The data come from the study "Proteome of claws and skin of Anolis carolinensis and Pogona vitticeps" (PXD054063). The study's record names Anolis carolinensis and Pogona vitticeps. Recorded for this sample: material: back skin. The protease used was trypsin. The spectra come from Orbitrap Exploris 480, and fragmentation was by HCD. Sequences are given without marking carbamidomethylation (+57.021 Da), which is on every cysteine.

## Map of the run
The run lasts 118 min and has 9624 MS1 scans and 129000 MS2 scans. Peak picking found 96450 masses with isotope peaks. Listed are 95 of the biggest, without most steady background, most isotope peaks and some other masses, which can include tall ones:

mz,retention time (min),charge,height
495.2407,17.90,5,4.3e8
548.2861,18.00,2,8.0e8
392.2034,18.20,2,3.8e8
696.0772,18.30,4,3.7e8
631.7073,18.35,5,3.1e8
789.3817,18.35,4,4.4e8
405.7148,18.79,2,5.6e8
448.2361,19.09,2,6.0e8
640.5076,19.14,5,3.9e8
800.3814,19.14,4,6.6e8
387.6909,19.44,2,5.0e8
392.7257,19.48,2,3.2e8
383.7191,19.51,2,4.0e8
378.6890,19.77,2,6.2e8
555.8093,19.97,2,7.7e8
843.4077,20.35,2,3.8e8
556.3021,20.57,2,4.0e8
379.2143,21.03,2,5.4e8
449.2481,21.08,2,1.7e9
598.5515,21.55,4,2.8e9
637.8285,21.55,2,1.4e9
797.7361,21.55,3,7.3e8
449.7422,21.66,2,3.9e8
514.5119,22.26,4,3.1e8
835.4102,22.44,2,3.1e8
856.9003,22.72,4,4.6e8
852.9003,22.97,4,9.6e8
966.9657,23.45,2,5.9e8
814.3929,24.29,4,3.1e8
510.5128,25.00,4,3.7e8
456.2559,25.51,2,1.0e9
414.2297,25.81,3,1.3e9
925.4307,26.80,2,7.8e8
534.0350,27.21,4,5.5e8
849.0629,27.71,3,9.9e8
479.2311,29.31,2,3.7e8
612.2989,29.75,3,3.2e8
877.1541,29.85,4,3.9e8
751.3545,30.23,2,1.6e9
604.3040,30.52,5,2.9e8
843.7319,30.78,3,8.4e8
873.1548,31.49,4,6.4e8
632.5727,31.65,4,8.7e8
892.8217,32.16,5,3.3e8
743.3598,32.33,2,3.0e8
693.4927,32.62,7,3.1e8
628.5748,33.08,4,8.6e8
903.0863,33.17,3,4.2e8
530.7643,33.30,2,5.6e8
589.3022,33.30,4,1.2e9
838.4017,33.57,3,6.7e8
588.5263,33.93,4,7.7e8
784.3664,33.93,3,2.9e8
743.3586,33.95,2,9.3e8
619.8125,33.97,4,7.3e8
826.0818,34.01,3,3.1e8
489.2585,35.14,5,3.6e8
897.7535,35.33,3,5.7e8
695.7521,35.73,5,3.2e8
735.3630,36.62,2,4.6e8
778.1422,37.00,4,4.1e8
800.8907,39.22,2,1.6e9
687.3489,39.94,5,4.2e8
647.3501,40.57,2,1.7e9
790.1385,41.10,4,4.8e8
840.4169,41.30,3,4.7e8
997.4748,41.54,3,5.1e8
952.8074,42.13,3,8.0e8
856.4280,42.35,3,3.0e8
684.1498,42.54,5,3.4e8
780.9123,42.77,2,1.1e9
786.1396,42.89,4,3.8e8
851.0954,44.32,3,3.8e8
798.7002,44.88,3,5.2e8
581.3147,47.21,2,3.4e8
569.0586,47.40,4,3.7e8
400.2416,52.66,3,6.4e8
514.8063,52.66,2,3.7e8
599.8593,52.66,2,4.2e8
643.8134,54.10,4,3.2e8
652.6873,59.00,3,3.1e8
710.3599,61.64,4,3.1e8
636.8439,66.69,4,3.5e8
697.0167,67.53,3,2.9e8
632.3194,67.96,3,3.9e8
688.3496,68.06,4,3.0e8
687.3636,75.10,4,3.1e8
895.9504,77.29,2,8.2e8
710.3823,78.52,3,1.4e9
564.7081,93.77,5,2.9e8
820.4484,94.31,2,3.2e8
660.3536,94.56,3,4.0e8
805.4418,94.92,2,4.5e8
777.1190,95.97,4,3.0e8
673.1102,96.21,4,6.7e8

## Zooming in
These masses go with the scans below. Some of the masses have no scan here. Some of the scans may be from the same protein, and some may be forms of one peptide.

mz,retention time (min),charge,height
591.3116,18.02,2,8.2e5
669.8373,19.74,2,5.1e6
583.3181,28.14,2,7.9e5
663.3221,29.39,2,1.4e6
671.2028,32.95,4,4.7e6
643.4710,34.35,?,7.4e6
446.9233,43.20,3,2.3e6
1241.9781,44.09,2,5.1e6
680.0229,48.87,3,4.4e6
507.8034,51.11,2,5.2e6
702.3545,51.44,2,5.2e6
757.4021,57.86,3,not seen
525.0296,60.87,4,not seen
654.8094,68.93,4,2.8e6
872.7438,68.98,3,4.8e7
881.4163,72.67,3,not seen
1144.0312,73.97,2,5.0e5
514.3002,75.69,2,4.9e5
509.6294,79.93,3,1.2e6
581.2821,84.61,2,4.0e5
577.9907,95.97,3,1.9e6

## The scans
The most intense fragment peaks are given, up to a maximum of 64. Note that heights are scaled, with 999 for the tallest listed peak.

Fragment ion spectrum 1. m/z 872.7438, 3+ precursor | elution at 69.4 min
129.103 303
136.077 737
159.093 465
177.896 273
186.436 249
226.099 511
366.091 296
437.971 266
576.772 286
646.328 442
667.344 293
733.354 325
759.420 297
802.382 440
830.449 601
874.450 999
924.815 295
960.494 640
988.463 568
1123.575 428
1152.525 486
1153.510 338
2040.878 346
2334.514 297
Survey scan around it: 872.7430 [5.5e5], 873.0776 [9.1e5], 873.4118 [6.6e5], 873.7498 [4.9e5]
Identified fragments: y6 at 646.328, y7 +L at 759.420, y8 +A at 830.449, y13++ at 733.354, b8 at 802.382, b9 +W at 988.463, immonium Y at 136.077, immonium W at 159.093
Candidates: {"SSRAEAEAWYQSQYEALQNTAGR": "probable, 90%"}

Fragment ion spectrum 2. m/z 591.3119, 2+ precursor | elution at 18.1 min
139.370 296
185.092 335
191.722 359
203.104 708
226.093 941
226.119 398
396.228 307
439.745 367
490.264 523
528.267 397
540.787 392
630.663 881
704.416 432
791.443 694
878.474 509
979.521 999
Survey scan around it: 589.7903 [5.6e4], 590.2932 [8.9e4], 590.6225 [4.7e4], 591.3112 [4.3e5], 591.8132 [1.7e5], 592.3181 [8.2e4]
Identified fragments: y7 at 704.416, y8 +S at 791.443, y8++ at 396.228, y9 +S at 878.474, y9++ at 439.745, y10 +T at 979.521, y10++ at 490.264, y11++ +T at 540.787, b2 +TT at 203.104, b2-H2O at 185.092
Candidates: {"TTTSSSSIKGGR": "probable, 90%"}

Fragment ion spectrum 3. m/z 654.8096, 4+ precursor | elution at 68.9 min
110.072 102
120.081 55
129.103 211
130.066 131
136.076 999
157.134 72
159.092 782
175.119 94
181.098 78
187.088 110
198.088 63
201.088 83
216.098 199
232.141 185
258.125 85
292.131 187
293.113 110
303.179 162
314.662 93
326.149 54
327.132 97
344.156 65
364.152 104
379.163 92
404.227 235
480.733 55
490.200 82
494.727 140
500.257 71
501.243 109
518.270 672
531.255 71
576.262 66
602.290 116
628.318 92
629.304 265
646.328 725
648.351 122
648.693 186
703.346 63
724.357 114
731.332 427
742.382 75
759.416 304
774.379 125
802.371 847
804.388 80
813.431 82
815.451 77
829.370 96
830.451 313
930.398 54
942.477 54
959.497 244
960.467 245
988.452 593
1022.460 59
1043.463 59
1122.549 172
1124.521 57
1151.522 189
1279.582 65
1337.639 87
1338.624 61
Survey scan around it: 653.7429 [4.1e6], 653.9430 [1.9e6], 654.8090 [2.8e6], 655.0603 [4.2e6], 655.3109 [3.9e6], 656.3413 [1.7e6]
The same neutral mass as scan 1, in a different charge state and at about the same time. Recurring here: scan 1's b8, b9, y6, y7 and y8.
Identified fragments: y1 +R at 175.119, y2 +G at 232.141, y3 +A at 303.179, y4 +T at 404.227, y5 +N at 518.270, y6 +Q at 646.328, y7 +L at 759.416, y8 +A at 830.451, y9 +E at 959.497, y10 +Y at 1122.549, y12 +SQ at 1337.639, b5 at 531.255, b6 +A at 602.290, b7 +E at 731.332, b8 +A at 802.371, b9 +W at 988.452, b9++ at 494.727, b10 +Y at 1151.522, b10++ at 576.262, b11 +Q at 1279.582, b14++ +SQY at 829.370, y5-H2O at 500.257, y5-NH3 at 501.243, y6-H2O at 628.318, y6-NH3 at 629.304, y6-H2O++ at 314.662, y7-NH3 at 742.382, y8-NH3 at 813.431, y9-NH3 at 942.477, y13-H2O++ at 724.357, a8 at 774.379, internal QS-H2O at 198.088, internal AE at 201.088, internal QS at 216.098, internal AW at 258.125, internal YQ at 292.131, internal YE at 293.113, internal QSQ-H2O at 326.149, internal QSQ at 344.156, internal YEA at 364.152, internal YQS at 379.163, immonium Y at 136.076, immonium W at 159.092
Candidates: {"SSRAEAEAWYQSQYEALQNTAGR": "confident, 99%"}

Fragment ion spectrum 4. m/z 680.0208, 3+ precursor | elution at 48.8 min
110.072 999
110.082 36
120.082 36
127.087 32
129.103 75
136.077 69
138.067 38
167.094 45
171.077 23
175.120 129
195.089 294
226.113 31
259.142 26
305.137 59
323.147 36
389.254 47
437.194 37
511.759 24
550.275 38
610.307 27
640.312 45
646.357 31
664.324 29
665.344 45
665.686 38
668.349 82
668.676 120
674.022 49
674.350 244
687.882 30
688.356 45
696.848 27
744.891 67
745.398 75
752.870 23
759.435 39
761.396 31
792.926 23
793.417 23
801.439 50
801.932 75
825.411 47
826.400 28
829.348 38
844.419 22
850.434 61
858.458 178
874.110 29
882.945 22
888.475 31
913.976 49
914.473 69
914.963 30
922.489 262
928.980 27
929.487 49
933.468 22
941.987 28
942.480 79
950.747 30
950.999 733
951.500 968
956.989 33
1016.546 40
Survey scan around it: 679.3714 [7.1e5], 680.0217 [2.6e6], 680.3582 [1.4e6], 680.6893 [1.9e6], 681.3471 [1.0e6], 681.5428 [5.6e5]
Identified fragments: y1 +R at 175.120, y3 +LT at 389.254, y5 +QE at 646.357, y6 +I at 759.435, y7 +E at 888.475, y8 +Q at 1016.546, y11++ +TTR at 687.882, y12++ +N at 744.891, y13++ +L at 801.439, y14++ +N at 858.458, y15++ +Q at 922.489, y16++ +G at 950.999, b2 +HG at 195.089, b3 +Q at 323.147, b4 +N at 437.194, b5 +L at 550.275, b6 +N at 664.324, b9++ +TTR at 511.759, b11++ +QE at 640.312, b12++ +I at 696.848, b14++ +QE at 825.411, y2-NH3 at 259.142, y13-NH3++ at 792.926, y15-NH3++ at 913.976, y16-H2O++ at 941.987, y16-NH3++ at 942.480, b3-H2O at 305.137, a2 at 167.094, precursor-H2O+++ at 674.022, precursor-NH3+++ at 674.350, immonium H at 110.072, y12++ isotope at 745.398, y15-NH3++ isotope at 914.473, y16++ isotope at 951.500
Candidates: {"HGQNLNTTRQEIQELTR": "confident, 99%"}

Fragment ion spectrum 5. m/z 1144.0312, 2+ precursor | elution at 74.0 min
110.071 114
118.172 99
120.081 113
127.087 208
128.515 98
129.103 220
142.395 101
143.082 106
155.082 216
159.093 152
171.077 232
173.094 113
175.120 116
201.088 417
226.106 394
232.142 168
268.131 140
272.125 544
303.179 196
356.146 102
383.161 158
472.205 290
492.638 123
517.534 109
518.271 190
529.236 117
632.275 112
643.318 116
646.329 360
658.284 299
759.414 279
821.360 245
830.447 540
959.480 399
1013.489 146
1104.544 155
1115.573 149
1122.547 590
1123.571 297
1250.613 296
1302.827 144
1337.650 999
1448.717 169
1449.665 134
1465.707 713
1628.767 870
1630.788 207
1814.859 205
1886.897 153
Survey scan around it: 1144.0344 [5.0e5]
Identified fragments: y1 +R at 175.120, y2 +G at 232.142, y3 +A at 303.179, y5 +NT at 518.271, y6 +Q at 646.329, y7 +L at 759.414, y8 +A at 830.447, y9 +E at 959.480, y10 +Y at 1122.547, y11 +Q at 1250.613, y12 +S at 1337.650, y13 +Q at 1465.707, y14 +Y at 1628.767, y15 +W at 1814.859, b2 +AE at 201.088, b3 +A at 272.125, b5 +EA at 472.205, b6 +W at 658.284, b7 +Y at 821.360, y10-H2O at 1104.544, b4-H2O at 383.161, a2 at 173.094, immonium W at 159.093
Candidates: {"AEAEAWYQSQYEALQNTAGR at M+1": "confident, 99%"}

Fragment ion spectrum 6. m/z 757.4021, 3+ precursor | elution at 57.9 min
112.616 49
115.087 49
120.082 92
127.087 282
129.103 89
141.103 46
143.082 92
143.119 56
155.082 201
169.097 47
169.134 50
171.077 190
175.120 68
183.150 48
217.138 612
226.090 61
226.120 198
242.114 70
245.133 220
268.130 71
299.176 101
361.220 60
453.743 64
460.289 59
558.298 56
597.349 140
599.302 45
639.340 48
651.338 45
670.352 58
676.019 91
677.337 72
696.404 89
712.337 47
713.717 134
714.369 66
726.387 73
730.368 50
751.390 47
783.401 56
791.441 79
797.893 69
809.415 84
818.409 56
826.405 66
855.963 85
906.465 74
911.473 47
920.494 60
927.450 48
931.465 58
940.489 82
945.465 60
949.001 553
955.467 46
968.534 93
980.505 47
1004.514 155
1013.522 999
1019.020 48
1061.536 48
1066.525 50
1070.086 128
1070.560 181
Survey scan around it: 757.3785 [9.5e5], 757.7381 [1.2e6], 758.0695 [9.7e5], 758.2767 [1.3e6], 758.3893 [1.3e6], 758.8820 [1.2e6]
Identified fragments: y1 +R at 175.120, y3 +SV at 361.220, y4 +V at 460.289, y5 +H at 597.349, y5++ at 299.176, y6 +V at 696.404, y9 +GSQ at 968.534, y15++ at 791.441, y16++ +E at 855.963, y17++ +E at 920.494, y18++ +G at 949.001, y19++ +E at 1013.522, y19+++ at 676.019, y20+++ +L at 713.717, b2 +ML at 245.133, b18++ at 955.467, y17-H2O++ at 911.473, y18-NH3++ at 940.489, y19-H2O++ at 1004.514, y20-NH3++ at 1061.536, a2 at 217.138, precursor-H2O+++ at 751.390
Candidates: {"MLEGEESRLSGLGSQVHVSVR": "probable, 90%"}

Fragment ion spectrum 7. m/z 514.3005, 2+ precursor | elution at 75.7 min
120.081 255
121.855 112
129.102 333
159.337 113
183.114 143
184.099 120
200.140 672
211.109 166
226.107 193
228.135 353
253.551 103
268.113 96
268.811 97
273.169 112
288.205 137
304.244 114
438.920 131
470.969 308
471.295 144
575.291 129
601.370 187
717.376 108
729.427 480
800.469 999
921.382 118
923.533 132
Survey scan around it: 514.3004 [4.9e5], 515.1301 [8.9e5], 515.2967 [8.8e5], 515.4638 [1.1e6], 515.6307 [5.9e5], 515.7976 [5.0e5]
Identified fragments: y2 +LR at 288.205, y5 +LAE at 601.370, y7 +GA at 729.427, y8 +A at 800.469, b2 +NL at 228.135, b2-NH3 at 211.109, a2 at 200.140
Candidates: {"NLAGALAELR": "probable, 85%", "something unlisted": "unlikely, 15%"}

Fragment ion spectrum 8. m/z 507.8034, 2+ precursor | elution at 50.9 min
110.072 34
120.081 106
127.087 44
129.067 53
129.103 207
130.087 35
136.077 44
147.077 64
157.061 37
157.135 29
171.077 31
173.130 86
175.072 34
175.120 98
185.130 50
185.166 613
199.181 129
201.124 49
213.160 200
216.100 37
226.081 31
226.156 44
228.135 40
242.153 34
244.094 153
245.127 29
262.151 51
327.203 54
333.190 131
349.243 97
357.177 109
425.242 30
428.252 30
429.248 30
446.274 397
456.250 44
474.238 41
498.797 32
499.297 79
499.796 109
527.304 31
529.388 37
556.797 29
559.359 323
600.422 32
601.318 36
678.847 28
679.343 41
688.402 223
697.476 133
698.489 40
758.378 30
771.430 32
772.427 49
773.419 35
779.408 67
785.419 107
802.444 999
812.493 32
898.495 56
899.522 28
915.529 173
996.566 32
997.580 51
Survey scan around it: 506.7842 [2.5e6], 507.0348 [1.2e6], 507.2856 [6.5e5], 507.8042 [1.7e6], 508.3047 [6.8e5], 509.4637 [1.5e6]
Identified fragments: y1 +R at 175.120, y2 +S at 262.151, y3 +A at 333.190, y4 +L at 446.274, y5 +I at 559.359, y6 +E at 688.402, y7 +N at 802.444, y8 +L at 915.529, b2 +VL at 213.160, b3 +N at 327.203, b4 +E at 456.250, y2-NH3 at 245.127, y4-NH3 at 429.248, y7-NH3 at 785.419, y8-NH3 at 898.495, a2 at 185.166, a4 at 428.252, precursor-H2O++ at 498.797, internal LA-CO at 157.135, internal LA at 185.130, internal NE-CO at 216.100, internal NE-H2O at 226.081, internal LN at 228.135, internal NE at 244.094, internal LNE at 357.177
Candidates: {"VLNEILASR": "confident, 99%"}

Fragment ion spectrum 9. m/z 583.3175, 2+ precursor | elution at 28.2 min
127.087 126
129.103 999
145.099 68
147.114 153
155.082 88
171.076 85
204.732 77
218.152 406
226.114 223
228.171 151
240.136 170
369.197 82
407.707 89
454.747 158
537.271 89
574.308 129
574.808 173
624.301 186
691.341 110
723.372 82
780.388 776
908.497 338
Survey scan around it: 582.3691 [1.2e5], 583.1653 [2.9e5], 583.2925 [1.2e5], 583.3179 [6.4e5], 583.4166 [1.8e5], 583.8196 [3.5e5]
Identified fragments: y1 +K at 147.114, y2 +A at 218.152, y5 +GFD at 537.271, y6 +S at 624.301, y7 +V at 723.372, y8 +G at 780.388, y9 +K at 908.497, y9++ at 454.747, y1-H2O at 129.103, b3-H2O at 240.136, precursor-H2O++ at 574.308, precursor-NH3++ at 574.808, internal VK at 228.171
Candidates: {"GTVKGVSGFDAK": "confident, 99%"}

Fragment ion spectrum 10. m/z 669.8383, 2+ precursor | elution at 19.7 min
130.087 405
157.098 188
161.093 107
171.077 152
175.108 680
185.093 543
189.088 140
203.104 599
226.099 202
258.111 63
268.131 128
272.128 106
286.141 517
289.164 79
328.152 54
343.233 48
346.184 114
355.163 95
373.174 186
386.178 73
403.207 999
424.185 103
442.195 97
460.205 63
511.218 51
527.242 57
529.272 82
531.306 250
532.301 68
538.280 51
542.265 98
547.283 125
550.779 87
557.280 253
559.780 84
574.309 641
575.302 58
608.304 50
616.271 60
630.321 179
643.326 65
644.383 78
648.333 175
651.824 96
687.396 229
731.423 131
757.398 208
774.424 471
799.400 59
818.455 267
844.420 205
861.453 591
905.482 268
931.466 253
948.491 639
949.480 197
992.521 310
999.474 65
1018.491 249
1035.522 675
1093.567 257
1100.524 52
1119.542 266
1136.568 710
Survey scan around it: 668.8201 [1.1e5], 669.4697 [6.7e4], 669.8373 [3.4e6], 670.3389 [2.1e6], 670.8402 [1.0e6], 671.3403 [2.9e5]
Compared with scan 2, this peptide measures about 157.05 Da heavier. Recurring here: scan 2's b2. Moved by the same mass: that scan's y7 to 861.453 (y8 here), y8 to 948.491 (y9 here), y9 to 1035.522 (y10 here), y10 to 1136.568 (y11 here).
Identified fragments: y2 +RN at 289.164, y3 +G at 346.184, y4 +G at 403.207, y5 +K(+43.01) at 574.309, y6 +I at 687.396, y7 +S at 774.424, y8 +S at 861.453, y9 +S at 948.491, y10 +S at 1035.522, y11 +T at 1136.568, b2 +TT at 203.104, y4-NH3 at 386.178, y5-NH3 at 557.280, y7-NH3 at 757.398, y9-NH3 at 931.466, y10-NH3 at 1018.491, y11-NH3 at 1119.542, y11-H2O++ at 559.780, b2-H2O at 185.093, b3-H2O at 286.141, b4-H2O at 373.174, b5-H2O at 460.205, a2 at 175.108, internal TS-CO at 161.093, internal TS-H2O at 171.077, internal TS at 189.088
Candidates: {"TTTSSSSIK(+43.01)GGRN": "probable, 90%"}

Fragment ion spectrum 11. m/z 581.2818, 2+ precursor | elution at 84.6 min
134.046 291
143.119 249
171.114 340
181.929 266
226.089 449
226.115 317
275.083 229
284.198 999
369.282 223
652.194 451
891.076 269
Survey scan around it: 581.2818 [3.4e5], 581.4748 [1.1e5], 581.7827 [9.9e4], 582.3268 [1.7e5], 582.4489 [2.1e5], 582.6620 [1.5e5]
Identified fragments: y1 +D at 134.046, y6 at 652.194, b2 +GL at 171.114, b3 +L at 284.198, a2 at 143.119, internal CGG at 275.083
Candidates: {"GLLLLCGGEDD": "probable, 90%"}

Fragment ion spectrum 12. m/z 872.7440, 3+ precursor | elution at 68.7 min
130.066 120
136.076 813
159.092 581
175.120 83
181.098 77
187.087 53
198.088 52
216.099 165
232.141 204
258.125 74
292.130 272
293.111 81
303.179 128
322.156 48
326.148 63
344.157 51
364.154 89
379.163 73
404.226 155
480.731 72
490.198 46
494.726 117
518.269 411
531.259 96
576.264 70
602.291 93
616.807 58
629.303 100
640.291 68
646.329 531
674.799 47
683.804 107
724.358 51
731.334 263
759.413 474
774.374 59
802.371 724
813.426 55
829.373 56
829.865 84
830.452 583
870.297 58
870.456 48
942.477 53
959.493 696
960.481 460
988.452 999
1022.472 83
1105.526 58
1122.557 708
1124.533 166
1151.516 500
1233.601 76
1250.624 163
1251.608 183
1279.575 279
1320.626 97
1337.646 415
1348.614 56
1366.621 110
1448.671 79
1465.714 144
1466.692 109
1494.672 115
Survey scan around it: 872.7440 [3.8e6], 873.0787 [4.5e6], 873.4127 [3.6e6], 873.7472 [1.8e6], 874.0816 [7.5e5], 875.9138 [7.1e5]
The same precursor as scan 1. The peaks in common include scan 1's b8, b9, y6, y7 and y8.
Identified fragments: y1 +R at 175.120, y2 +G at 232.141, y3 +A at 303.179, y4 +T at 404.226, y5 +N at 518.269, y6 +Q at 646.329, y7 +L at 759.413, y8 +A at 830.452, y9 +E at 959.493, y10 +Y at 1122.557, y11 +Q at 1250.624, y12 +S at 1337.646, y13 +Q at 1465.714, b5 at 531.259, b6 +A at 602.291, b7 +E at 731.334, b8 +A at 802.371, b9 +W at 988.452, b9++ at 494.726, b10 +Y at 1151.516, b10++ at 576.264, b11 +Q at 1279.575, b11++ at 640.291, b12++ +S at 683.804, b13 +Q at 1494.672, b14++ +Y at 829.373, y6-NH3 at 629.303, y8-NH3 at 813.426, y10-NH3 at 1105.526, y11-NH3 at 1233.601, y11-H2O++ at 616.807, y12-NH3 at 1320.626, y13-NH3 at 1448.671, y13-H2O++ at 724.358, b12-H2O++ at 674.799, a8 at 774.374, internal QS-H2O at 198.088, internal QS at 216.099, internal AW at 258.125, internal YQ at 292.130, internal QSQ-H2O at 326.148, internal QSQ at 344.157, internal YEA at 364.154, internal YQS at 379.163, immonium Y at 136.076, immonium W at 159.092
Candidates: {"SSRAEAEAWYQSQYEALQNTAGR": "confident, 99%"}

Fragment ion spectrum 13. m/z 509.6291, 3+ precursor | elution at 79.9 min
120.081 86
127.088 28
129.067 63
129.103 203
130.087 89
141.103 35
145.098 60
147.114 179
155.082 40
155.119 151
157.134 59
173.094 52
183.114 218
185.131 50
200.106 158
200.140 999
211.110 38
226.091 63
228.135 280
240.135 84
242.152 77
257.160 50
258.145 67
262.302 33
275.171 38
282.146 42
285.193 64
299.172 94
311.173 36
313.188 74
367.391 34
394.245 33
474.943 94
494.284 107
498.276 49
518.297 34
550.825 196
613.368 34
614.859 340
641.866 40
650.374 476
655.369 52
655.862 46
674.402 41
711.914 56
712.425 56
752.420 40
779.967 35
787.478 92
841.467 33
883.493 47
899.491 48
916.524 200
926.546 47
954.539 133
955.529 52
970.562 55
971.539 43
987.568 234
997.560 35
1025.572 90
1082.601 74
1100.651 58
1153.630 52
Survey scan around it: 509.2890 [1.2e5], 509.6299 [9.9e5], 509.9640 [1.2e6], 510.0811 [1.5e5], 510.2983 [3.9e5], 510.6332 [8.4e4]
Relative to scan 7, the neutral mass is about 499.28 Da heavier. Recurring here: scan 7's b2. Moved by the same mass: scan 7's y2 to 787.478 (y7 here), y5 to 1100.651 (y10 here).
Identified fragments: y1 +K at 147.114, y2 +Q at 275.171, y5 +TAA at 518.297, y6 +R at 674.402, y7 +L at 787.478, y7++ at 394.245, y8 +E at 916.524, y9 +A at 987.568, y9++ at 494.284, y10 +L at 1100.651, y10++ at 550.825, y12++ +GA at 614.859, y13++ +A at 650.374, b2 +NL at 228.135, b3 +A at 299.172, y1-H2O at 129.103, y1-NH3 at 130.087, y2-H2O at 257.160, y2-NH3 at 258.145, y8-NH3 at 899.491, y13-NH3++ at 641.866, b2-NH3 at 211.110, b3-NH3 at 282.146, a2 at 200.140, internal AG at 129.067, internal TA-CO at 145.098, internal TA-H2O at 155.082, internal LA-CO at 157.134, internal TA at 173.094, internal LA at 185.131, internal AQ at 200.106, internal LAG at 242.152, internal LAGA at 313.188
Candidates: {"NLAGALAELRTAAQK": "confident, 99%"}

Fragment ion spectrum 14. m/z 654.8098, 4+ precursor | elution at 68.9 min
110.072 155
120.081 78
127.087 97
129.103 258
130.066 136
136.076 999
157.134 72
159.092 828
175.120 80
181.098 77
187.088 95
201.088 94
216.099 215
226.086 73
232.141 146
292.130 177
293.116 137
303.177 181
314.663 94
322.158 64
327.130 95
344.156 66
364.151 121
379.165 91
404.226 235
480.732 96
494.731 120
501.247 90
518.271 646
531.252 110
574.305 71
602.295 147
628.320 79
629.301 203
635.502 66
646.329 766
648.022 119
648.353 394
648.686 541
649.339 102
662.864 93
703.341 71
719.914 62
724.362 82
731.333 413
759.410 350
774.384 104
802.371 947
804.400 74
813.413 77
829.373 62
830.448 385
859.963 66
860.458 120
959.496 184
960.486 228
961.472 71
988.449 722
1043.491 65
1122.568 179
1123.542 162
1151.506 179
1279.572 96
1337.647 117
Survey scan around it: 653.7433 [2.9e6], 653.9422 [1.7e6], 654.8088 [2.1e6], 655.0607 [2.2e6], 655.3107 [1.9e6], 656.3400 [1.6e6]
Same neutral mass as scan 12, in a different charge state and at about the same time. Shared peaks include scan 12's y4, y5, y6, y7, y8, y9, y10 and y12.
Identified fragments: y1 +R at 175.120, y2 +G at 232.141, y3 +A at 303.177, y4 +T at 404.226, y5 +N at 518.271, y6 +Q at 646.329, y7 +L at 759.410, y8 +A at 830.448, y9 +E at 959.496, y10 +Y at 1122.568, y12 +SQ at 1337.647, y18++ at 1043.491, b5 at 531.252, b6 +A at 602.295, b7 +E at 731.333, b8 +A at 802.371, b9 +W at 988.449, b9++ at 494.731, b10 +Y at 1151.506, b11 +Q at 1279.572, b14++ +SQY at 829.373, y5-NH3 at 501.247, y6-H2O at 628.320, y6-NH3 at 629.301, y6-H2O++ at 314.663, y8-NH3 at 813.413, y13-H2O++ at 724.362, a7 at 703.341, internal AE at 201.088, internal QS at 216.099, internal YQ at 292.130, internal YE at 293.116, internal QSQ at 344.156, internal YEA at 364.151, internal YQS at 379.165, immonium Y at 136.076, immonium W at 159.092
Candidates: {"SSRAEAEAWYQSQYEALQNTAGR": "confident, 99%"}

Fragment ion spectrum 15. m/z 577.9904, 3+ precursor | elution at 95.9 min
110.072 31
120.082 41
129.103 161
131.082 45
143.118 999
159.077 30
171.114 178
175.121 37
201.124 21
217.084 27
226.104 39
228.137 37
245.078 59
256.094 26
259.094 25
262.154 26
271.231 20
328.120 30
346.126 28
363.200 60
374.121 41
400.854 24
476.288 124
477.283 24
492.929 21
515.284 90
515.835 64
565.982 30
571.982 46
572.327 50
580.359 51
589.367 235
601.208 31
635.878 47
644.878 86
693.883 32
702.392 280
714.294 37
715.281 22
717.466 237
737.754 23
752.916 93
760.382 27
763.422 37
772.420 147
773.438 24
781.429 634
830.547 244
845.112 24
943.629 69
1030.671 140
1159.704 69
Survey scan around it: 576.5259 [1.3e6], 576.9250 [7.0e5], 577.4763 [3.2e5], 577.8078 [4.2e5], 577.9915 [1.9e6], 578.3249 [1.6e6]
Identified fragments: y1 +R at 175.121, y2 +S at 262.154, y3 +T at 363.200, y4 +L at 476.288, y5 +I at 589.367, y6 +K at 717.466, y7 +L at 830.547, y8 +I at 943.629, y9 +S at 1030.671, y9++ at 515.835, y10 +E at 1159.704, y10++ at 580.359, y11++ +E at 644.878, y12++ +D at 702.392, y13++ +T at 752.916, y14++ +G at 781.429, b2 +GL at 171.114, b3 +G at 228.137, y11-H2O++ at 635.878, y12-NH3++ at 693.883, y14-H2O++ at 772.420, a2 at 143.118, precursor-H2O+++ at 571.982, internal GT-CO at 131.082, internal GT at 159.077, internal SI at 201.124, internal TD at 217.084, internal DE at 245.078, internal EE at 259.094, internal TDE at 346.126, internal DEE at 374.121
Candidates: {"GLGTDEESILKILTSR": "confident, 99%"}

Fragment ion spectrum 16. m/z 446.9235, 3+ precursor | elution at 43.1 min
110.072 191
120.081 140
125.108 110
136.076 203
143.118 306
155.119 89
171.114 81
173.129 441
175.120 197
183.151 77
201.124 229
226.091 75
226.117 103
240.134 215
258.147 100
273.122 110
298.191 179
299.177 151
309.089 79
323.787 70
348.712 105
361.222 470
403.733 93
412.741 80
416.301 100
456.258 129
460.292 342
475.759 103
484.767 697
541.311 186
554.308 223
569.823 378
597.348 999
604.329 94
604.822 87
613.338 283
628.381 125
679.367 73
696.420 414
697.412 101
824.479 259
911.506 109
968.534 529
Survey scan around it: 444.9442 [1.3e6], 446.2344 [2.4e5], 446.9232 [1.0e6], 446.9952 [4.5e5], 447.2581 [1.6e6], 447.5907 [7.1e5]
Compared with scan 6, the neutral mass is about 931.44 Da lighter. Recurring here: scan 6's y1, y3, y4, y5, y5++, y6 and y9.
Identified fragments: y1 +R at 175.120, y3 +SV at 361.222, y4 +V at 460.292, y5 +H at 597.348, y5++ at 299.177, y6 +V at 696.420, y6++ at 348.712, y7 +Q at 824.479, y7++ at 412.741, y8 +S at 911.506, y8++ at 456.258, y9 +G at 968.534, y9++ at 484.767, y10++ +L at 541.311, y11++ +G at 569.823, y12++ +S at 613.338, b2 +LS at 201.124, b3 +G at 258.147, y7-H2O++ at 403.733, y9-H2O++ at 475.759, y12-H2O++ at 604.329, y12-NH3++ at 604.822, b3-H2O at 240.134, a2 at 173.129, internal GL-CO at 143.118, internal GL at 171.114, internal GSQ at 273.122, immonium H at 110.072
Candidates: {"LSGLGSQVHVSVR": "probable, 85%", "ISGLGSQVHVSVR": "unlikely, 15%"}

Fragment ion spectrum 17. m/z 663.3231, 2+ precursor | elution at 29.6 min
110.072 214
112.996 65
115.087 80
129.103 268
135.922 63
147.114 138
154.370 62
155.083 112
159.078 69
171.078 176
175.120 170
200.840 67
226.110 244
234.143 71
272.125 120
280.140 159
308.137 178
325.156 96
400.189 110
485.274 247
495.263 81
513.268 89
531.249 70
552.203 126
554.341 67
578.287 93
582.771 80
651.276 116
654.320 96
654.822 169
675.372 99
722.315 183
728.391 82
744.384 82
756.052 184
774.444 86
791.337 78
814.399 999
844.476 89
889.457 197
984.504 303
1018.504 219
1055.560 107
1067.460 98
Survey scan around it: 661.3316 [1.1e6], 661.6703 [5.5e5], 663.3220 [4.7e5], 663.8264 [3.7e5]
Identified fragments: y1 +K at 147.114, y6 at 675.372, y7 +V at 774.444, y8 +D at 889.457, y9 +E at 1018.504, y10++ +H at 578.287, b2 +(+42.01)-AG at 171.078, b3 +H at 308.137, b5 +ED at 552.203, b6 +V at 651.276, b7 +A at 722.315, y1-H2O at 129.103, b8-H2O at 791.337, a3 at 280.140, precursor-H2O++ at 654.320, immonium H at 110.072
Candidates: {"(+42.01)-AGHEDVASEQLK": "confident, 99%"}

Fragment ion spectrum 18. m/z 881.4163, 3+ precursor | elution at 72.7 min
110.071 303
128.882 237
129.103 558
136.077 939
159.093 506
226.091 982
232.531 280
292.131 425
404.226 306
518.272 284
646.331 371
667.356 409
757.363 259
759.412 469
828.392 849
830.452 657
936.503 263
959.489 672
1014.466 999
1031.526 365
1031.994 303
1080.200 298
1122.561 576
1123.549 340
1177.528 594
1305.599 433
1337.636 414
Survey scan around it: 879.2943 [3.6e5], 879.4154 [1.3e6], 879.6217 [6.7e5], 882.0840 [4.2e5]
Identified fragments: y4 at 404.226, y5 +N at 518.272, y6 +Q at 646.331, y7 +L at 759.412, y8 +A at 830.452, y9 +E at 959.489, y10 +Y at 1122.561, y12 +SQ at 1337.636, b8 at 828.392, b9 +W at 1014.466, b10 +Y at 1177.528, b11 +Q at 1305.599, internal YQ at 292.131, immonium Y at 136.077, immonium W at 159.093
Candidates: {"(+26.02)-SSRAEAEAWYQSQYEALQNTAGR": "possible, 40%", "something unlisted": "possible, 60%"}

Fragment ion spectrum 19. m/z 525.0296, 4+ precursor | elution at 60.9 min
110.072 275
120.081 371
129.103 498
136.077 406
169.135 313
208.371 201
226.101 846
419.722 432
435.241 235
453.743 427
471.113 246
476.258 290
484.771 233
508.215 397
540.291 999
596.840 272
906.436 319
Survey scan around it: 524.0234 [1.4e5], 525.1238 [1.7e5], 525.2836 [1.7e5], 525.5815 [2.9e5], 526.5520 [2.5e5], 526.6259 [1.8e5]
Identified fragments: y3 +PYR at 435.241, b7++ at 419.722, b8++ +L at 476.258, b9++ +Q at 540.291, b10++ +I at 596.840, immonium H at 110.072, immonium Y at 136.077
Candidates: {"HRLGPNYLQIPVNCPYR": "probable, 90%"}

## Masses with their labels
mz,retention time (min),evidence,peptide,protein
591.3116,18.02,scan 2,TTTSSSSIKGGR,"Keratin, type II cytoskeletal cochleal-like (A0A6J0VFV2) (or a close relative)"
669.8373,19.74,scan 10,TTTSSSSIK(+43.01)GGRN,"Keratin, type II cytoskeletal cochleal-like (A0A6J0VFV2) (or a close relative)"
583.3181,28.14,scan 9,GTVKGVSGFDAK,ANXA5
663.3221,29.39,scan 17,(+42.01)-AGHEDVASEQLK,CAT
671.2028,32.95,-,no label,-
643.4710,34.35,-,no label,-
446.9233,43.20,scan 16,LSGLGSQVHVSVR,"Keratin, type II cytoskeletal cochleal-like (A0A6J0VFV2) (or a close relative)"
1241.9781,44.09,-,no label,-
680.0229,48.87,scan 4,HGQNLNTTRQEIQELTR,"Keratin, type II cytoskeletal cochleal-like (A0A6J0VFV2) (or a close relative)"
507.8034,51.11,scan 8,VLNEILASR,ANXA5
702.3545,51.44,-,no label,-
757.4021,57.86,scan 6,MLEGEESRLSGLGSQVHVSVR,"Keratin, type II cytoskeletal cochleal-like (A0A6J0VFV2) (or a close relative)"
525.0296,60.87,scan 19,HRLGPNYLQIPVNCPYR,CAT
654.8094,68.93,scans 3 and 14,SSRAEAEAWYQSQYEALQNTAGR,"Keratin, type II cytoskeletal cochleal-like (A0A6J0VFV2) (or a close relative)"
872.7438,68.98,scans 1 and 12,SSRAEAEAWYQSQYEALQNTAGR,"Keratin, type II cytoskeletal cochleal-like (A0A6J0VFV2) (or a close relative)"
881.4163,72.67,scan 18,(+26.02)-SSRAEAEAWYQSQYEALQNTAGR (only a guess),"Keratin, type II cytoskeletal cochleal-like (A0A6J0VFV2) (or a close relative), if the peptide is right"
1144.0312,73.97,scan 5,AEAEAWYQSQYEALQNTAGR at M+1,"Keratin, type II cytoskeletal cochleal-like (A0A6J0VFV2) (or a close relative)"
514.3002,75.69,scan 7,NLAGALAELR,TLN1
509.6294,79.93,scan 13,NLAGALAELRTAAQK,TLN1
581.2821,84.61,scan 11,GLLLLCGGEDD,ANXA5
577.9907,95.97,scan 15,GLGTDEESILKILTSR,ANXA5

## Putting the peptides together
- Scans 1, 2, 3, 4, 5, 6, 10, 12, 14 and 16: 7 peptides of Keratin, type II cytoskeletal cochleal-like (LOC110090297, A0A6J0VFV2). These scans cover residues 381-420, 502-522 and 624-636 of its 636 residues. Scan 18 may belong here too.
- Scans 7 and 13: 2 peptides of Talin-1 isoform X1 (TLN1, A0ABM5FV19). These scans cover residues 1042-1056 of its 2559 residues.
- Scans 8, 9, 11 and 15: 4 peptides of Annexin (ANXA5, A0A6J0SQA9). These scans cover residues 5-16, 28-43, 107-115 and 309-319 of its 319 residues.
- Scans 17 and 19: 2 peptides of Catalase (CAT, A0A6J0SXQ0). These scans cover residues 2-13 and 364-380 of its 523 residues.